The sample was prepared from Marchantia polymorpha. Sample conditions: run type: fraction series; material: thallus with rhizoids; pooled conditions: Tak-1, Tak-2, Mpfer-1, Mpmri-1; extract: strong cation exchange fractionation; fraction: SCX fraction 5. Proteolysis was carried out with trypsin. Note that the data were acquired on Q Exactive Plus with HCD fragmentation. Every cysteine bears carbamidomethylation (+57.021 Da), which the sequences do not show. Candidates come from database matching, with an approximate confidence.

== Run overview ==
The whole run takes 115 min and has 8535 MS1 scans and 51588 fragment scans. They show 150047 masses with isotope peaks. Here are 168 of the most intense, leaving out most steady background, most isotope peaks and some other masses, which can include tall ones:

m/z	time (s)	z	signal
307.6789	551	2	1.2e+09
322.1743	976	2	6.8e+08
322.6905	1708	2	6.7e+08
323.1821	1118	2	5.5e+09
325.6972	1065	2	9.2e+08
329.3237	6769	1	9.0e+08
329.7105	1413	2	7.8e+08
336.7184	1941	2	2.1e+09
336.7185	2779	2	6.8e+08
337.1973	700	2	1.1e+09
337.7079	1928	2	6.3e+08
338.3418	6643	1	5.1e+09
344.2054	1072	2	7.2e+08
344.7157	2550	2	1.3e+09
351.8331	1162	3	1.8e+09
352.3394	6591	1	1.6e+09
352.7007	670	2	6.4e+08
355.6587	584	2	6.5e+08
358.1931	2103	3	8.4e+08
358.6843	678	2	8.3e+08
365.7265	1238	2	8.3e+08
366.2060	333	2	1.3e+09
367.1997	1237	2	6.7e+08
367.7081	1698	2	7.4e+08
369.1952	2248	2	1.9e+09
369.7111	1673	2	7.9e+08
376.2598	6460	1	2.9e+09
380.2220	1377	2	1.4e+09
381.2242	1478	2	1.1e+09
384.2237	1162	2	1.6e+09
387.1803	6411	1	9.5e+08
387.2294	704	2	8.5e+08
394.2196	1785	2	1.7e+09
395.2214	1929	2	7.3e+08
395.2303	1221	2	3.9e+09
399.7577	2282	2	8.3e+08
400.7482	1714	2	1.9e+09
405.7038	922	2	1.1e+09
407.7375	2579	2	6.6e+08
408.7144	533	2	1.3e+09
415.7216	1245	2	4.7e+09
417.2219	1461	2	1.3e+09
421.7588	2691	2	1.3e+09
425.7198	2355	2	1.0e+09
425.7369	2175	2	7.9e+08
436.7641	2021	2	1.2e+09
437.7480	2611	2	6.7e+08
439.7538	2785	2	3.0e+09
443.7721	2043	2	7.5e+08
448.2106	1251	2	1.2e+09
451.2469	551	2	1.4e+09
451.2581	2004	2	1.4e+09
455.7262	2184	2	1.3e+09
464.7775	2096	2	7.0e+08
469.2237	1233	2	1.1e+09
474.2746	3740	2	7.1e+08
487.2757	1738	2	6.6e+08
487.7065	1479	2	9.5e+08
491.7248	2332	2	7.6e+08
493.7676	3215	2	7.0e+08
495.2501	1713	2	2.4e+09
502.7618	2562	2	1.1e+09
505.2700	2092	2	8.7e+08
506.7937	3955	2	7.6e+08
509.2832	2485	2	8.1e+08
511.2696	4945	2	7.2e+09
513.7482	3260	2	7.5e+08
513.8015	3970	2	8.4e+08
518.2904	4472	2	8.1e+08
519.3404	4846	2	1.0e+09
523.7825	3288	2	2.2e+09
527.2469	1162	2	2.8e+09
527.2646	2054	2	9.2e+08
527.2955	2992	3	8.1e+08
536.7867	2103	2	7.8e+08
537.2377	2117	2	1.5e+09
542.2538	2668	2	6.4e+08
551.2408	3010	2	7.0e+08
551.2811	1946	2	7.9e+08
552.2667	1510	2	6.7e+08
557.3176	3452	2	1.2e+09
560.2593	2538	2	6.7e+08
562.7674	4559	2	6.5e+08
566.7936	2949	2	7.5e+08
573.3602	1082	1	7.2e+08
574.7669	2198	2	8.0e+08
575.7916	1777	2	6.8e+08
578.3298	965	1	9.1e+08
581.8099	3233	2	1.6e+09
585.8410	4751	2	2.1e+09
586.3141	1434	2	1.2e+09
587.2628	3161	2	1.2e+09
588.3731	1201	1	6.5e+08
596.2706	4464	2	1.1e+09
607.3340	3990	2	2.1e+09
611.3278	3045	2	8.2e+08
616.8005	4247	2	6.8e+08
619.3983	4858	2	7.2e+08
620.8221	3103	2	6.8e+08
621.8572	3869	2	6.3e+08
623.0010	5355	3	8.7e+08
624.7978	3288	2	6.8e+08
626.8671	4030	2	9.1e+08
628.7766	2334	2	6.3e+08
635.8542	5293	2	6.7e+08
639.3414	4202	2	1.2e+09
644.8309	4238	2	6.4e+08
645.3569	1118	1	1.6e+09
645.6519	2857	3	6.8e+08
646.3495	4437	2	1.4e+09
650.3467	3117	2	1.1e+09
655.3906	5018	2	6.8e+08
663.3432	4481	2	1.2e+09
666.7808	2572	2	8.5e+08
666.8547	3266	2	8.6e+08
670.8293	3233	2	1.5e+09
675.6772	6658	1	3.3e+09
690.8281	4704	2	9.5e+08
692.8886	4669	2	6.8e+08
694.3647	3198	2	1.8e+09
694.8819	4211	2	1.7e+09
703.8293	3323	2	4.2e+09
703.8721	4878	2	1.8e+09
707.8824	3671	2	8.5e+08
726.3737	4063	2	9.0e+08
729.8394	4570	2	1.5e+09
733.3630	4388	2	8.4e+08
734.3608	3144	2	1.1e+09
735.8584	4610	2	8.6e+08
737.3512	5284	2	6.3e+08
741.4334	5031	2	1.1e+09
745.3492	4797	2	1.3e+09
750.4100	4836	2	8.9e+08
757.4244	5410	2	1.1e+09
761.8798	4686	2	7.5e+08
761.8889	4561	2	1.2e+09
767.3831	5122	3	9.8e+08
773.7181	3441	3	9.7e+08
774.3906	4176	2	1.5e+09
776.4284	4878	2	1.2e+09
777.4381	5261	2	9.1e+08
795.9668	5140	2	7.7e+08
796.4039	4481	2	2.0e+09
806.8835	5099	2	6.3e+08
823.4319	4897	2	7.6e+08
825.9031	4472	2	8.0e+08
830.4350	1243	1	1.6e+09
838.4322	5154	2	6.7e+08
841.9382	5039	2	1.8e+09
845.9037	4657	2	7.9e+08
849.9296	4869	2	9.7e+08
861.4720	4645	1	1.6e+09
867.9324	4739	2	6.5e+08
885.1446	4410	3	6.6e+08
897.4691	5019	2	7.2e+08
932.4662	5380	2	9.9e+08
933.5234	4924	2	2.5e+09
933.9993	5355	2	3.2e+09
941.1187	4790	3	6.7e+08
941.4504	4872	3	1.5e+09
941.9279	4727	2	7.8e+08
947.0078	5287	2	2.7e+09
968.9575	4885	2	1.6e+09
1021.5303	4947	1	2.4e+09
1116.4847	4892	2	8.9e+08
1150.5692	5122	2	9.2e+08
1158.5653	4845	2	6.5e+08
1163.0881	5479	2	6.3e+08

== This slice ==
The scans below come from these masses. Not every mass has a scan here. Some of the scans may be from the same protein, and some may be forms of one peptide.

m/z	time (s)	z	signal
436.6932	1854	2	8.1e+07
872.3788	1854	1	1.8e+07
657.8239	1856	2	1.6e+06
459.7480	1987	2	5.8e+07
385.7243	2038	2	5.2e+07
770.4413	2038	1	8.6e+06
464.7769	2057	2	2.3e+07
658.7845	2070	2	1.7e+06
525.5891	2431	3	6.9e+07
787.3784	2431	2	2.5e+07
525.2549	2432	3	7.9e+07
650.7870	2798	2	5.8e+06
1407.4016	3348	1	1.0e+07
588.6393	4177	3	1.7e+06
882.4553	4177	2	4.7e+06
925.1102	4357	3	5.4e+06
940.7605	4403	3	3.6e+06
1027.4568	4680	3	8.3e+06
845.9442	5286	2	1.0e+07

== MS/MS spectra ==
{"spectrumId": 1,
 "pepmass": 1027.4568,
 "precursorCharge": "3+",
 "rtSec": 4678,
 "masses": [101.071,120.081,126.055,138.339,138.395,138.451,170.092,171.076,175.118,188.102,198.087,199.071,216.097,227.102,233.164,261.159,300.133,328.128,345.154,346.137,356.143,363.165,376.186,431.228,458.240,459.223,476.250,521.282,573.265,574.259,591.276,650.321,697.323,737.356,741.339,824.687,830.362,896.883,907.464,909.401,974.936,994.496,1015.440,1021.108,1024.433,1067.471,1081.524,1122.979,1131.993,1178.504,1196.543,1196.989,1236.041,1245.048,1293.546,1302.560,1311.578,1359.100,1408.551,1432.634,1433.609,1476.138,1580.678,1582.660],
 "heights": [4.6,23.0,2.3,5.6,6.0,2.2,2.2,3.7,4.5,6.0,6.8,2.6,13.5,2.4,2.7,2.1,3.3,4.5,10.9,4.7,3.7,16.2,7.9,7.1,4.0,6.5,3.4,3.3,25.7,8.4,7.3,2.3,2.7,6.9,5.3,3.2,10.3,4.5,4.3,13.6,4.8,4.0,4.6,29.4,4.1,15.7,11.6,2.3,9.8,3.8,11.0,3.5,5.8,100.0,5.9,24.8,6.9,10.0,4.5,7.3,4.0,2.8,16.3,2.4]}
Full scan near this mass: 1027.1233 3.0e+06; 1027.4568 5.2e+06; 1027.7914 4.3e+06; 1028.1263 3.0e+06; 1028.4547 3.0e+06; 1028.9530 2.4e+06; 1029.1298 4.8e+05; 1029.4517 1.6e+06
Ion assignments: y1 +R = 175.118; y4 +QFA = 521.282; y5 +E = 650.321; y6 +S = 737.356; y8 +GL = 907.464; y9 +S = 994.496; y10 +S = 1081.524; y11 +D = 1196.543; y12 +D = 1311.578; y15 +GPD = 1580.678; y17++ +PD = 896.883; y18++ +R = 974.936; y20++ +GQ = 1067.471; y21++ +E = 1131.993; y23++ +PE = 1245.048; y24++ +D = 1302.560; y25++ +L = 1359.100; y26++ +F = 1432.634; y27++ +S = 1476.138; b2 +QS = 216.097; b3 +F = 363.165; b4 +L = 476.250; b5 +D = 591.276; y21-H2O++ = 1122.979; y23-H2O++ = 1236.041; b2-H2O = 198.087; b2-NH3 = 199.071; b3-H2O = 345.154; b3-NH3 = 346.137; b4-H2O = 458.240; b4-NH3 = 459.223; b5-H2O = 573.265; b13-H2O++ = 741.339; a1 = 101.071; a2 = 188.102; prec-H2O+++ = 1021.108; internal-PE = 227.102; internal-FL-CO = 233.164; internal-FL = 261.159; internal-PEE = 356.143; internal-FLD = 376.186; internal-PEEGQR = 697.323; imm F = 120.081
Ranking: {"QSFLDPEEGQRPDGPDDDSSGLSEQFAR at M+1": "99%"}

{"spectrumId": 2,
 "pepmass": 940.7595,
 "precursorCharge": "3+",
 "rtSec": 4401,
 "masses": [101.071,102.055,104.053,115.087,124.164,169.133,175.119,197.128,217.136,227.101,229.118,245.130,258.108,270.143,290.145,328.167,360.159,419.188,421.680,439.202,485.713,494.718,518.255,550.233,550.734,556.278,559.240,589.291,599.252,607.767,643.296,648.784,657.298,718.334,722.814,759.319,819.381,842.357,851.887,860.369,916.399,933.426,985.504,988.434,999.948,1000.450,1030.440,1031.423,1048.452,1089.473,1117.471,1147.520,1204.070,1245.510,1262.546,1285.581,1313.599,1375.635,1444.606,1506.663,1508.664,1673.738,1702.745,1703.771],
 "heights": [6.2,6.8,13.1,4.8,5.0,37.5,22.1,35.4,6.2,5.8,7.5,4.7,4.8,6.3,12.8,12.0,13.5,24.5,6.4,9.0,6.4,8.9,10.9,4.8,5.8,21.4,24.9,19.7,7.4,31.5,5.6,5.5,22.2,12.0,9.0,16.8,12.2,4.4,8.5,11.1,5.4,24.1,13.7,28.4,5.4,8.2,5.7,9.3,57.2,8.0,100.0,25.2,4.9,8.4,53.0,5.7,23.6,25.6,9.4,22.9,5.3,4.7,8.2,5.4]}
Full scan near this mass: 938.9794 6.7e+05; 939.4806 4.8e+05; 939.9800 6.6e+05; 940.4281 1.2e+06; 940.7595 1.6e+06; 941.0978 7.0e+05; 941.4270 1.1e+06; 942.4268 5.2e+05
Ion assignments: y1 +R = 175.119; y2 +D = 290.145; y3 +E = 419.188; y4 +V = 518.255; y5 +A = 589.291; y6 +E = 718.334; y7 +T = 819.381; y8 +N = 933.426; y9 +D = 1048.452; y10 +V = 1147.520; y11 +D = 1262.546; y12 +L = 1375.635; y13 +M = 1506.663; y15++ +PV = 851.887; b7 = 759.319; b8 +T = 860.369; b9 +Q = 988.434; b9++ = 494.718; b10 +E = 1117.471; b10++ = 559.240; b11++ +P = 607.767; b12 +V = 1313.599; b12++ = 657.298; b13++ +M = 722.814; y8-NH3 = 916.399; y9-H2O = 1030.440; y9-NH3 = 1031.423; y11-NH3 = 1245.510; b8-H2O = 842.357; b8-H2O++ = 421.680; b9-H2O++ = 485.713; b10-H2O++ = 550.233; b10-NH3++ = 550.734; b11-NH3++ = 599.252; b12-NH3++ = 648.784; a10 = 1089.473; internal-PV-CO = 169.133; internal-PV = 197.128; internal-ML-CO = 217.136; internal-EP = 227.101; internal-LD = 229.118; internal-ML = 245.130; internal-QE = 258.108; internal-PVM = 328.167; internal-MLD = 360.159; internal-PVMLD = 556.278; imm Q = 101.071; imm E = 102.055; imm M = 104.053
Ranking: {"SGVRDEDTQEPVMLDVDNTEAVEDR at M+1": "99%"}

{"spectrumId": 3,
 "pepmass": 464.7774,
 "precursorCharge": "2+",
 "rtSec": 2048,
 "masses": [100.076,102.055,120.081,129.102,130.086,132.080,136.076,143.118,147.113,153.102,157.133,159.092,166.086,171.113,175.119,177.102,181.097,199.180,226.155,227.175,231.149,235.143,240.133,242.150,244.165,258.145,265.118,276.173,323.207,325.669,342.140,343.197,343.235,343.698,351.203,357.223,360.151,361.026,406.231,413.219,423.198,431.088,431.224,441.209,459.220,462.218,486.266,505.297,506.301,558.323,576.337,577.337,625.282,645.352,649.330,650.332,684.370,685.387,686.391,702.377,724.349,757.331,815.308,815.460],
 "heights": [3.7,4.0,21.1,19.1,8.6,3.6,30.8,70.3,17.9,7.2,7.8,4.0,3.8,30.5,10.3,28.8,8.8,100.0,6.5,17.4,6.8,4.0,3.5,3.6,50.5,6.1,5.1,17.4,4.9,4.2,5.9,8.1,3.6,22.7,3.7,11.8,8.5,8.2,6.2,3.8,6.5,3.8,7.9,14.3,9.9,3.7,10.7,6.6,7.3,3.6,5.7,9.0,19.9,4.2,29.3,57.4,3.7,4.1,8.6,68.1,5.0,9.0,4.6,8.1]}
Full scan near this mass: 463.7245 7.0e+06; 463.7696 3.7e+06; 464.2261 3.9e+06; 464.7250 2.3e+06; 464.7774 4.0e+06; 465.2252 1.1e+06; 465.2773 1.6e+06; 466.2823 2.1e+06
Ion assignments: y1 +K = 147.113; y2 +P = 244.165; y3 +V = 343.235; y6 +GSA = 558.323; y7 +S = 645.352; y8 +G = 702.377; y9 +I = 815.460; b2 +LI = 227.175; b8 = 685.387; y1-H2O = 129.102; y1-NH3 = 130.086; y2-H2O = 226.155; y5-H2O++ = 242.150; y8-H2O = 684.370; a2 = 199.180; internal-IGS-H2O = 240.133; internal-IGS = 258.145
Ranking: {"LIGSGSAVPK": "99%"}

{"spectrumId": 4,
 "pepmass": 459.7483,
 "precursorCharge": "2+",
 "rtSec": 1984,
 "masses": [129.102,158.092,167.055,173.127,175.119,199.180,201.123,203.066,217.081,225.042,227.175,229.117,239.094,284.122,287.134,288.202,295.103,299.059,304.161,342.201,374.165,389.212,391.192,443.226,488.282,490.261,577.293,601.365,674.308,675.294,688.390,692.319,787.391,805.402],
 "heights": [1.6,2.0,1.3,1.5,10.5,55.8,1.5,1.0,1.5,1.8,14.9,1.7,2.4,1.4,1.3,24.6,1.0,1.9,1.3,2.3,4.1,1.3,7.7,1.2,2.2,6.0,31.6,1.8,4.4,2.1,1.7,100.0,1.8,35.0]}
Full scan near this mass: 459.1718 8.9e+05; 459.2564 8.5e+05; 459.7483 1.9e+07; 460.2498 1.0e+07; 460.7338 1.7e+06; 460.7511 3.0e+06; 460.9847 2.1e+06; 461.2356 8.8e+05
Ion assignments: y1 +R = 175.119; y2 +E = 304.161; y3 +S = 391.192; y4 +V = 490.261; y5 +S = 577.293; y6 +D = 692.319; y7 +L = 805.402; b2 +IL = 227.175; b3 +D = 342.201; y1-NH3 = 158.092; y2-NH3 = 287.134; y3-NH3 = 374.165; y6-H2O = 674.308; y6-NH3 = 675.294; y7-H2O = 787.391; a2 = 199.180; internal-LD-CO = 201.123; internal-DS = 203.066; internal-SE = 217.081; internal-LD = 229.117
Ranking: {"ILDSVSER": "99%"}

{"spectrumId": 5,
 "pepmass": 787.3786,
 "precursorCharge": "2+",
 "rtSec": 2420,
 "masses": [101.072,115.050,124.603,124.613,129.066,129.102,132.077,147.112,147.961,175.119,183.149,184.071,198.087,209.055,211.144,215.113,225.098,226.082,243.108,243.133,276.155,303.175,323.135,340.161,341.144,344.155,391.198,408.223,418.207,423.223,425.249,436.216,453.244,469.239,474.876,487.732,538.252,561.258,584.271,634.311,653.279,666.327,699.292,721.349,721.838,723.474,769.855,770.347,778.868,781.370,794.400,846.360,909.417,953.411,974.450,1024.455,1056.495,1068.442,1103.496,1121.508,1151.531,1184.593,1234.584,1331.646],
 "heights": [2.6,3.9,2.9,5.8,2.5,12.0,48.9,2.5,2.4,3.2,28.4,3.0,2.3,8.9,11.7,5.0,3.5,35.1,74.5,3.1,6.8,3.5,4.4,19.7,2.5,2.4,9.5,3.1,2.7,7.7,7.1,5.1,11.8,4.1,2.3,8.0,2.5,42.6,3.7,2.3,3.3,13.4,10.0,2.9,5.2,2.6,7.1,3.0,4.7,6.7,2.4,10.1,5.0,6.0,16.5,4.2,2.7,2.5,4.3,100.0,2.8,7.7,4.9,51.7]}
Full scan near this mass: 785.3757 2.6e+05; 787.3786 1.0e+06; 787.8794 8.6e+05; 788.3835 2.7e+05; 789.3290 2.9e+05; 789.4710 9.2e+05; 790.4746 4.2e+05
Ion assignments: y2 +KE = 276.155; y3 +F = 423.223; y4 +D = 538.252; y5 +D = 653.279; y6 +K = 781.370; y8 +GD = 953.411; y9 +A = 1024.455; y10 +P = 1121.508; y10++ = 561.258; y11 +I = 1234.584; y12 +P = 1331.646; y12++ = 666.327; b2 +NQ = 243.108; b3 +P = 340.161; b4 +I = 453.244; b11 = 1151.531; y10-H2O = 1103.496; y13-H2O++ = 721.349; y13-NH3++ = 721.838; b2-H2O = 225.098; b2-NH3 = 226.082; b3-NH3 = 323.135; b4-NH3 = 436.216; a2 = 215.113; a4 = 425.249; prec-NH3++ = 778.868; internal-AG = 129.066; internal-PI-CO = 183.149; internal-PI = 211.144; internal-PAGD = 341.144; internal-DFK = 391.198; internal-PAGDK = 469.239; imm Q = 101.072
Ranking: {"NQPIPAGDKDDFKE": "99%"}

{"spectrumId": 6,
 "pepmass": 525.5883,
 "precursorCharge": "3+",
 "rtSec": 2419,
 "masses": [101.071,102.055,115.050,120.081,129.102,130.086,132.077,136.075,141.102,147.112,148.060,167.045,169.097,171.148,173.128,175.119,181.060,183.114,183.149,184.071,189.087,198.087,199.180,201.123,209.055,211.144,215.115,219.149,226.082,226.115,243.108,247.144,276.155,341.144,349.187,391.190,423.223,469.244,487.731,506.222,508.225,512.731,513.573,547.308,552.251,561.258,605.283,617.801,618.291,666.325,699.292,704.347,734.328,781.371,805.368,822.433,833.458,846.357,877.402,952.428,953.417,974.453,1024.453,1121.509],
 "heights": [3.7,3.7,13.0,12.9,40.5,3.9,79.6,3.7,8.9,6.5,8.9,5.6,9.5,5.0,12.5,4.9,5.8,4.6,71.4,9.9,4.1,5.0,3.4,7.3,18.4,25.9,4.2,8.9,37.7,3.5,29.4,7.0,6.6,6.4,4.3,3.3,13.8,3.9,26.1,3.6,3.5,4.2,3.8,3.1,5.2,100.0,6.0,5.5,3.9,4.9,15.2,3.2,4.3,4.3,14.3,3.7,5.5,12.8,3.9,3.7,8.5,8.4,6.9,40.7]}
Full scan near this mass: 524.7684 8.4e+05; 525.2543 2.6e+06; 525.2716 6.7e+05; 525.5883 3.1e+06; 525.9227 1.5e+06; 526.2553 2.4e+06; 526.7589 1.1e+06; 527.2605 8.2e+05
Ion assignments: y1 +E = 148.060; y2 +K = 276.155; y3 +F = 423.223; y6 +KDD = 781.371; y6++ = 391.190; y8 +GD = 953.417; y9 +A = 1024.453; y9++ = 512.731; y10 +P = 1121.509; y10++ = 561.258; y11++ +I = 617.801; y12++ +P = 666.325; b2 +NQ = 243.108; y10-H2O++ = 552.251; b2-NH3 = 226.082; a2 = 215.115; internal-PAGD = 341.144; internal-KDDF = 506.222; imm Q = 101.071; imm E = 102.055; imm F = 120.081
Ranking: {"NQPIPAGDKDDFKE at M+1": "99%"}

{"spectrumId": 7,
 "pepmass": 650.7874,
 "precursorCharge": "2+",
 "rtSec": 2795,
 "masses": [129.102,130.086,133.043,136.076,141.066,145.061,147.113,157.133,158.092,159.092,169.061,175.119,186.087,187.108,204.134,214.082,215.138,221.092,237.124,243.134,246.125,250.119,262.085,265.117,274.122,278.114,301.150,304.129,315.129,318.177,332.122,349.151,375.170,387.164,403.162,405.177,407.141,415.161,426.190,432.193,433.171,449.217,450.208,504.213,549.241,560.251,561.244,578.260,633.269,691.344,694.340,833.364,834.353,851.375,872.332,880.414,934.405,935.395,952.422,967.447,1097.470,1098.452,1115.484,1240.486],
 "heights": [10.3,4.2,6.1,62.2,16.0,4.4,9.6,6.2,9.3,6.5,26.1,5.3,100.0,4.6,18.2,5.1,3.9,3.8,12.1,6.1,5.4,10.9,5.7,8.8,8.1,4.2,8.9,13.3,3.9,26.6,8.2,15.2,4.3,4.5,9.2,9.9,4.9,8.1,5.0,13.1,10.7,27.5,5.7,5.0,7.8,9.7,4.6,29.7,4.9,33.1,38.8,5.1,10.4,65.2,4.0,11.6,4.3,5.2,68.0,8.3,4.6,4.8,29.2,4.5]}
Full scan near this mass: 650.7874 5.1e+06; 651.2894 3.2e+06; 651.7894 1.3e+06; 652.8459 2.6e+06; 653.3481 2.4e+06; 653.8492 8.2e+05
Ion assignments: y1 +K = 147.113; y2 +G = 204.134; y3 +N = 318.177; y4 +M = 449.217; y5 +E = 578.260; y6 +L = 691.344; y7 +C = 851.375; y7++ = 426.190; y8 +T = 952.422; y9 +Y = 1115.484; b2 +AN = 186.087; b3 +Y = 349.151; y1-H2O = 129.102; y1-NH3 = 130.086; y2-NH3 = 187.108; y3-NH3 = 301.150; y5-H2O = 560.251; y7-H2O = 833.364; y8-H2O = 934.405; y8-NH3 = 935.395; y9-H2O = 1097.470; y9-NH3 = 1098.452; y9-H2O++ = 549.241; b2-NH3 = 169.061; b3-NH3 = 332.122; b4-NH3 = 433.171; b7-H2O = 834.353; a2 = 158.092; internal-LE-CO = 215.138; internal-YT-CO = 237.124; internal-LE = 243.134; internal-CL-CO = 246.125; internal-NY-CO = 250.119; internal-TC = 262.085; internal-YT = 265.117; internal-CL = 274.122; internal-NY = 278.114; internal-TCL = 375.170; internal-CLE = 403.162; internal-TCLE = 504.213; imm C(cam) = 133.043; imm Y = 136.076
Ranking: {"ANYTCLEMNGK": "99%"}

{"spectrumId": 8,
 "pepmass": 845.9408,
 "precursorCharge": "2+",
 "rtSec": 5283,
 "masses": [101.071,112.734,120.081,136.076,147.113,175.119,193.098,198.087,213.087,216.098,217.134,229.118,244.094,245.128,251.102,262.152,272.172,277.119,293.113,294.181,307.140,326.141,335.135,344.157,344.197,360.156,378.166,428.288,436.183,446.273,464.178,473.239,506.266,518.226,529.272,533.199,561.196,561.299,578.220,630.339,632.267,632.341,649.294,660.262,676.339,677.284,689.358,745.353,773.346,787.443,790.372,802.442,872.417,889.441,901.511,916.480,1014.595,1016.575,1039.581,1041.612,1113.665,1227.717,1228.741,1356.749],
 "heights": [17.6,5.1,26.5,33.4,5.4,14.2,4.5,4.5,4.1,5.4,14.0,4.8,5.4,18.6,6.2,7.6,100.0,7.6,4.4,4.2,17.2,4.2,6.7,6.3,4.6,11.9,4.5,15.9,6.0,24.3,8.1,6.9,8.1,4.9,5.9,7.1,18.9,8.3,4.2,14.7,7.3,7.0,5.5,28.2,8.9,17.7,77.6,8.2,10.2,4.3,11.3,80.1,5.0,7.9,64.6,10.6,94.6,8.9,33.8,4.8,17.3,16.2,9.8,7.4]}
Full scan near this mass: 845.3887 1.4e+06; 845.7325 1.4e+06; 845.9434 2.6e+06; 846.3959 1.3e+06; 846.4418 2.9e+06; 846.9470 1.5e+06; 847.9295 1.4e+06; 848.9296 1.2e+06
Ion assignments: y1 +R = 175.119; y2 +S = 262.152; y4 +AL = 446.273; y5 +D = 561.299; y6 +A = 632.341; y7 +G = 689.358; y8 +I = 802.442; y9 +V = 901.511; y10 +L = 1014.595; y11 +V = 1113.665; y12 +N = 1227.717; y13 +E = 1356.749; b4 = 335.135; b5 +E = 464.178; b6 +N = 578.220; b7 +V = 677.284; b8 +L = 790.372; b9 +V = 889.441; b6-NH3 = 561.196; b7-NH3 = 660.262; b8-NH3 = 773.346; b9-NH3 = 872.417; a4 = 307.140; a5 = 436.183; a7 = 649.294; internal-EN-CO = 216.098; internal-EN = 244.094; internal-YE = 293.113; imm Y = 136.076
Ranking: {"GGGYENVLVIGADALSR": "99%"}

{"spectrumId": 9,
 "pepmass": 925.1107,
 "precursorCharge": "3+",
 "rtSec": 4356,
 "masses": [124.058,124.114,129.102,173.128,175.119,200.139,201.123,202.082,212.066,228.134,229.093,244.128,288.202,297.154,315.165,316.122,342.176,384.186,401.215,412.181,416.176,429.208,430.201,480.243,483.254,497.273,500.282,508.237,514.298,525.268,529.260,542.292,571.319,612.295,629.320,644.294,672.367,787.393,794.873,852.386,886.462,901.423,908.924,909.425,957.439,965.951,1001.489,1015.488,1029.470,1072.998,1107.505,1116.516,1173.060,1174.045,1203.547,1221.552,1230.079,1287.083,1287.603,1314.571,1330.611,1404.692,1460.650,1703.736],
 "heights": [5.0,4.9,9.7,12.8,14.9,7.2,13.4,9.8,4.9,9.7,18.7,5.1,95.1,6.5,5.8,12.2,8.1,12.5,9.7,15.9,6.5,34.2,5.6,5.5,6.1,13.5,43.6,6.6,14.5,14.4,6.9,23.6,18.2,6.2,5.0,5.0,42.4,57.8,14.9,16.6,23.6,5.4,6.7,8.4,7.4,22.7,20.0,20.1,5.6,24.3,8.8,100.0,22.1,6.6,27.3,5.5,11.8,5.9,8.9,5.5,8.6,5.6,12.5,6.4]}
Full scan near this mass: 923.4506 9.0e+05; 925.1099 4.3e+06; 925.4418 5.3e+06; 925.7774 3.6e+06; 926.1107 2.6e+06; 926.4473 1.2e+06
Ion assignments: y1 +R = 175.119; y2 +L = 288.202; y4 +PD = 500.282; y5 +A = 571.319; y6 +T = 672.367; y7 +D = 787.393; y8 +V = 886.462; y9 +D = 1001.489; y10 +D = 1116.516; y11 +S = 1203.547; y13 +EQ = 1460.650; y14++ +K = 794.873; y15++ +D = 852.386; y16++ +I = 908.924; y17++ +N = 965.951; y18++ +V = 1015.488; y19++ +D = 1072.998; y21++ +LS = 1173.060; y22++ +N = 1230.079; y24++ +SN = 1330.611; b2 +LS = 201.123; b3 +N = 315.165; b4 +N = 429.208; b5 +L = 542.292; b6 +S = 629.320; y4-NH3 = 483.254; y12-NH3 = 1314.571; y17-NH3++ = 957.439; y20-H2O++ = 1107.505; b3-H2O = 297.154; b4-NH3 = 412.181; b5-NH3 = 525.268; b6-NH3 = 612.295; a2 = 173.128; a4 = 401.215; a5 = 514.298; internal-NL-CO = 200.139; internal-SN = 202.082; internal-NL = 228.134; internal-NN = 229.093; internal-DK = 244.128; internal-SNN = 316.122; internal-NNL = 342.176; internal-SDVN = 416.176; y16++ isotope = 909.425
Ranking: {"LSNNLSDVNIDKEQSDDVDTAPDLR": "99%"}

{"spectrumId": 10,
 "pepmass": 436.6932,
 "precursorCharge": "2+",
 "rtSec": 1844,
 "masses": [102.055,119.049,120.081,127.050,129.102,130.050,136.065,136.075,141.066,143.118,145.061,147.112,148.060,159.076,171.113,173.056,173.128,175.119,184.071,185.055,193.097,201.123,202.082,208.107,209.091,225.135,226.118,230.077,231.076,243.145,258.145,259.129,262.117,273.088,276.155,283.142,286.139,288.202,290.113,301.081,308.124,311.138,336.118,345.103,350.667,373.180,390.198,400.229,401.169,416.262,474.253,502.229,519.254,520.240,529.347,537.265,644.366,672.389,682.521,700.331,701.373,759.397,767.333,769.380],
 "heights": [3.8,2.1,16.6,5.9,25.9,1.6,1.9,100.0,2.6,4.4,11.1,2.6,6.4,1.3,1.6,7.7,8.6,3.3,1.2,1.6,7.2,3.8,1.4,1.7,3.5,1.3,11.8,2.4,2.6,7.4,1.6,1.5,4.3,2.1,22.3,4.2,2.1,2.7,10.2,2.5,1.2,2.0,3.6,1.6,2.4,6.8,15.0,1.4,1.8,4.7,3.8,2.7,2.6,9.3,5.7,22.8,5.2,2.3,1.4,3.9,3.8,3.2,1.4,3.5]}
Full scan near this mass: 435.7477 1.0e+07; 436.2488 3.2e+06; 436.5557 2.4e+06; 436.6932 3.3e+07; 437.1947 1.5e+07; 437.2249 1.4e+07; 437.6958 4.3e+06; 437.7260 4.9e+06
Ion assignments: y1 +E = 148.060; y2 +K = 276.155; y3 +N = 390.198; y4 +F = 537.265; y5 +Y = 700.331; y5++ = 350.667; b2 +DG = 173.056; b3 +Y = 336.118; y1-H2O = 130.050; y2-H2O = 258.145; y2-NH3 = 259.129; y4-H2O = 519.254; y4-NH3 = 520.240; a2 = 145.061; a3 = 308.124; internal-NK = 243.145; internal-FN = 262.117; internal-YF-CO = 283.142; internal-YF = 311.138; imm E = 102.055; imm F = 120.081; imm Y = 136.075
Ranking: {"DGYFNKE": "98%"}
Probably mixed in: NDDIQLR, 2+, precursor 437.22. Ions: y1 = 175.119; b2 = 230.077; y2 = 288.202; b3 = 345.103; y3 = 416.262; y4 = 529.347; y6 = 759.397

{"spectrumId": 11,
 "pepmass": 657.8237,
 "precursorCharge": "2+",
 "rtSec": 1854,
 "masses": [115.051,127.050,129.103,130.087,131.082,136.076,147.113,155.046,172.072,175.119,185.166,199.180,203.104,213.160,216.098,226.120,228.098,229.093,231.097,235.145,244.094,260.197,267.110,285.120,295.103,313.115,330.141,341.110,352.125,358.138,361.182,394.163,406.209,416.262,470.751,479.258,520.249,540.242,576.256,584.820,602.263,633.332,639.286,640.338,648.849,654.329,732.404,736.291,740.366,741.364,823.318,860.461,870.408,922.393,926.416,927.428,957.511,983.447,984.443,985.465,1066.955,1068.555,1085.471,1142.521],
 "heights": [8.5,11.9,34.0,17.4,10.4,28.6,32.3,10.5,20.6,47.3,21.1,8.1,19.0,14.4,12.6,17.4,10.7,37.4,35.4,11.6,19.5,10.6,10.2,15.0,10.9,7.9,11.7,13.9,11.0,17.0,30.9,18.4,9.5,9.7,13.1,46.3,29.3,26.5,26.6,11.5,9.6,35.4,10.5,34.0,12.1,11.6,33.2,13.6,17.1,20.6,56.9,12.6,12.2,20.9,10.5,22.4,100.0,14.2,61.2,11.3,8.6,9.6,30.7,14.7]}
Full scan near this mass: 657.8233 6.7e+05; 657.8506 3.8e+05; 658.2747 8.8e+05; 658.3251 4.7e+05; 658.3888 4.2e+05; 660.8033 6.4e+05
Ion assignments: y1 +R = 175.119; y4 +GSS = 406.209; y5 +N = 520.249; y6 +L = 633.332; y7 +V = 732.404; y8 +Q = 860.461; y9 +P = 957.511; y9++ = 479.258; b2 +GG = 115.051; b3 +N = 229.093; b4 +E = 358.138; y9-NH3++ = 470.751; y10-H2O = 1068.555; b4-NH3 = 341.110; a4 = 330.141
Ranking: {"GGNEPQVLNGSSR": "99%"}

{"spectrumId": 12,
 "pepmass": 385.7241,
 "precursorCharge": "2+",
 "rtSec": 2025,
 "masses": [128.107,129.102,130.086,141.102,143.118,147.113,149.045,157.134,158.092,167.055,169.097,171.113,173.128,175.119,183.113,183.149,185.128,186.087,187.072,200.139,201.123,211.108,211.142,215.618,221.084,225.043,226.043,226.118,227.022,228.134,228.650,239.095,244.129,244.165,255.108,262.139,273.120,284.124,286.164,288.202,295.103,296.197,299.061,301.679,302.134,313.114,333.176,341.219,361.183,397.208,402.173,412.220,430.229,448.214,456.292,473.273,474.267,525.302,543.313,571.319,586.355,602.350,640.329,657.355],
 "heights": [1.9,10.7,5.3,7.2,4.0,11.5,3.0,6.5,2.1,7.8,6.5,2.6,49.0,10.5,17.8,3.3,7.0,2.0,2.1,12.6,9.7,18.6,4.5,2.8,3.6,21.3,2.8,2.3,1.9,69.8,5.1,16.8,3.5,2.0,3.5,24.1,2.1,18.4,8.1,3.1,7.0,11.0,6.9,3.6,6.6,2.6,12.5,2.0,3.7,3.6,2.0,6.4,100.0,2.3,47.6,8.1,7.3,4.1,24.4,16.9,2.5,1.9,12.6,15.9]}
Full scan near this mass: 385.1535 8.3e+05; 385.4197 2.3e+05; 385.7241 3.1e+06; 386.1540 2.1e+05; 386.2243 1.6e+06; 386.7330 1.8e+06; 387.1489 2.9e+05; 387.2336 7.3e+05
Ion assignments: y1 +K = 147.113; y2 +D = 262.139; y3 +A = 333.176; y4 +P = 430.229; y4++ = 215.618; y5 +I = 543.313; y6 +N = 657.355; b2 +LN = 228.134; b3 +I = 341.219; y1-H2O = 129.102; y1-NH3 = 130.086; y2-H2O = 244.129; y4-H2O = 412.220; y5-H2O = 525.302; y6-NH3 = 640.329; b2-NH3 = 211.108; a2 = 200.139; internal-PA-CO = 141.102; internal-PA = 169.097; internal-IP-CO = 183.149; internal-AD = 187.072; internal-IP = 211.142; internal-PAD = 284.124; internal-IPAD = 397.208
Ranking: {"LNIPADK": "99%"}

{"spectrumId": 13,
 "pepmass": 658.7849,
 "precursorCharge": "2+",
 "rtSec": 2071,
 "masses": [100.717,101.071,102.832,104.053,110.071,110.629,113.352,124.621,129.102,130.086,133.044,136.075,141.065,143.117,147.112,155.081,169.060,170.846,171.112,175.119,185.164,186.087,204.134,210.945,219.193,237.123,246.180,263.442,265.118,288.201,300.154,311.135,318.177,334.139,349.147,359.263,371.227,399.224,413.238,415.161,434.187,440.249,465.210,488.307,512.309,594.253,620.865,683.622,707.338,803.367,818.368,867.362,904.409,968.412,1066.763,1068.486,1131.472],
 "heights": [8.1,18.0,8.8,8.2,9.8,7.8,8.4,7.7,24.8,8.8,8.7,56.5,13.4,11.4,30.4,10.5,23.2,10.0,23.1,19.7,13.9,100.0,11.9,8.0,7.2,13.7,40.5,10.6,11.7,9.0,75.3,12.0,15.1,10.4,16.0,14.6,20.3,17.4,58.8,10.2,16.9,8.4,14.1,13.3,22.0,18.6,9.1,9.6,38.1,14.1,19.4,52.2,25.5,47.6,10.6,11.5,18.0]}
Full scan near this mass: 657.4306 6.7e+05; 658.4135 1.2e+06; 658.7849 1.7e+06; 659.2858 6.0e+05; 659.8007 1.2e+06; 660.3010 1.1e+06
Relative to scan 7, this peptide measures about 15.99 Da heavier. Shared peaks include that scan's b2, b3, y1, y2 and y3. Shifted by that mass, divided by the ion's charge: that scan's y4 to 465.210, y5 to 594.253, y6 to 707.338, y7 to 867.362, y7++ to 434.187.
Ion assignments: y1 +K = 147.112; y2 +G = 204.134; y3 +N = 318.177; y4 +M[Oxidation] = 465.210; y5 +E = 594.253; y6 +L = 707.338; y7 +C = 867.362; y7++ = 434.187; y8 +T = 968.412; y9 +Y = 1131.472; b2 +AN = 186.087; b3 +Y = 349.147; y1-H2O = 129.102; y1-NH3 = 130.086; y7-CH4SO = 803.367; b2-NH3 = 169.060; internal-YT-CO = 237.123; internal-YT = 265.118; imm M = 104.053; imm C(cam) = 133.044; imm Y = 136.075
Ranking: {"ANYTCLEM[Oxidation]NGK": "99%"}

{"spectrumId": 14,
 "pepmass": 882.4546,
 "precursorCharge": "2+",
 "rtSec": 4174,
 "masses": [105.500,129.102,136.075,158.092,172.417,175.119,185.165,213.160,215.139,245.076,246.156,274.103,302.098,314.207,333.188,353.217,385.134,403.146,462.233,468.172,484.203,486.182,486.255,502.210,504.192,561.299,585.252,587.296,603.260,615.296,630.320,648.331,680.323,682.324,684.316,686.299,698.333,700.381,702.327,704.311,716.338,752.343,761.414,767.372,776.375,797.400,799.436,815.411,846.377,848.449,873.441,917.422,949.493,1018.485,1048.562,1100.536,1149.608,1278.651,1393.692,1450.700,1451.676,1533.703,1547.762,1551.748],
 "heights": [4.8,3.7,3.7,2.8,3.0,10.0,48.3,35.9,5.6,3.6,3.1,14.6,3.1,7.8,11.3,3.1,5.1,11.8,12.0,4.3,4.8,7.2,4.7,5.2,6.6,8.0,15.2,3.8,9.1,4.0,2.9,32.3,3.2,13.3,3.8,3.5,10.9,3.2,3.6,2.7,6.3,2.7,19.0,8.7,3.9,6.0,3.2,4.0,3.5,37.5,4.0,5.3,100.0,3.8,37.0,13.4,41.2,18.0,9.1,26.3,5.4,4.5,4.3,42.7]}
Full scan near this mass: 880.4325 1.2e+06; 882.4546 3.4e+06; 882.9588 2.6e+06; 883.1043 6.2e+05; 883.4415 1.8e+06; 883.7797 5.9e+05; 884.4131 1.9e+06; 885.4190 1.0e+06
Ion assignments: y1 +R = 175.119; y2 +A = 246.156; y3 +S = 333.188; y4 +E = 462.233; y5 +V = 561.299; y6 +S = 648.331; y7 +L = 761.414; y8 +S = 848.449; y9 +T = 949.493; y10 +V = 1048.562; y11 +T = 1149.608; y12 +E = 1278.651; y14 +GD = 1450.700; y15 +T = 1551.748; y15++ = 776.375; b2 +VI = 213.160; b3 +T = 314.207; b5 +GD = 486.255; b6 +E = 615.296; b8 +TV = 815.411; y1-NH3 = 158.092; y6-H2O = 630.320; y15-H2O++ = 767.372; b4-H2O = 353.217; b7-H2O = 698.333; b8-H2O = 797.400; a2 = 185.165; prec-H2O++ = 873.441; internal-IT = 215.139; internal-DE = 245.076; internal-TGD = 274.103; internal-GDE = 302.098; internal-TGDE = 403.146
Ranking: {"VITGDETVTSLSVESAR": "99%"}

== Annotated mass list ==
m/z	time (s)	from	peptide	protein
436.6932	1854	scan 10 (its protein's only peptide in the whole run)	DGYFNKE	Photosystem I subunit O (A0A176VGC9) (rests on one peptide)
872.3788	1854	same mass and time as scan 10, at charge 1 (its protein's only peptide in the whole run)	DGYFNKE	Photosystem I subunit O (A0A176VGC9) (rests on one peptide)
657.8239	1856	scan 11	GGNEPQVLNGSSR	RRM domain-containing protein (A0A176VXL6)
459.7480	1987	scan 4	ILDSVSER	beta-ketoacyl-[acyl-carrier-protein] synthase III (A0A2R6X2S2)
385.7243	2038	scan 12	LNIPADK	beta-ketoacyl-[acyl-carrier-protein] synthase III (A0A2R6X2S2)
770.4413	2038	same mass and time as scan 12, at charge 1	LNIPADK	beta-ketoacyl-[acyl-carrier-protein] synthase III (A0A2R6X2S2)
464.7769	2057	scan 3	LIGSGSAVPK	beta-ketoacyl-[acyl-carrier-protein] synthase III (A0A2R6X2S2)
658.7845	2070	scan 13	ANYTCLEM[Oxidation]NGK	beta-ketoacyl-[acyl-carrier-protein] synthase III (A0A2R6X2S2)
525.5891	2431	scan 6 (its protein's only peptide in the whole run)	NQPIPAGDKDDFKE at M+1	Uncharacterized protein (A0A2R6X872) (rests on one peptide)
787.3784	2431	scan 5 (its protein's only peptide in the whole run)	NQPIPAGDKDDFKE	Uncharacterized protein (A0A2R6X872) (rests on one peptide)
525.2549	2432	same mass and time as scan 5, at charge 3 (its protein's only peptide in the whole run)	NQPIPAGDKDDFKE	Uncharacterized protein (A0A2R6X872) (rests on one peptide)
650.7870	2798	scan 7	ANYTCLEMNGK	beta-ketoacyl-[acyl-carrier-protein] synthase III (A0A2R6X2S2)
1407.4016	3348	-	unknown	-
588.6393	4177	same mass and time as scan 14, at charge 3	VITGDETVTSLSVESAR	beta-ketoacyl-[acyl-carrier-protein] synthase III (A0A2R6X2S2)
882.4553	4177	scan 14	VITGDETVTSLSVESAR	beta-ketoacyl-[acyl-carrier-protein] synthase III (A0A2R6X2S2)
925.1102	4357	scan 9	LSNNLSDVNIDKEQSDDVDTAPDLR	RRM domain-containing protein (A0A176VXL6)
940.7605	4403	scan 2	SGVRDEDTQEPVMLDVDNTEAVEDR at M+1	RRM domain-containing protein (A0A176VXL6)
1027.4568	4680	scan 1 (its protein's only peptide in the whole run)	QSFLDPEEGQRPDGPDDDSSGLSEQFAR at M+1	Voltage-gated hydrogen channel 1 (A0AAF6BNG2) (rests on one peptide)
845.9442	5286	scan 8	GGGYENVLVIGADALSR	beta-ketoacyl-[acyl-carrier-protein] synthase III (A0A2R6X2S2)

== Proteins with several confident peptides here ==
- Scans 2, 9 and 11: 3 peptides of RRM domain-containing protein (AXG93_2022s1090, A0A176VXL6). These scans cover residues 167-179, 366-390 and 542-566 of its 860 residues.
- Scans 3, 4, 7, 8, 12, 13 and 14: 6 peptides of beta-ketoacyl-[acyl-carrier-protein] synthase III (MARPO_0040s0081, A0A2R6X2S2). These scans cover residues 87-96, 126-142, 209-225, 300-310 and 350-364 of its 418 residues.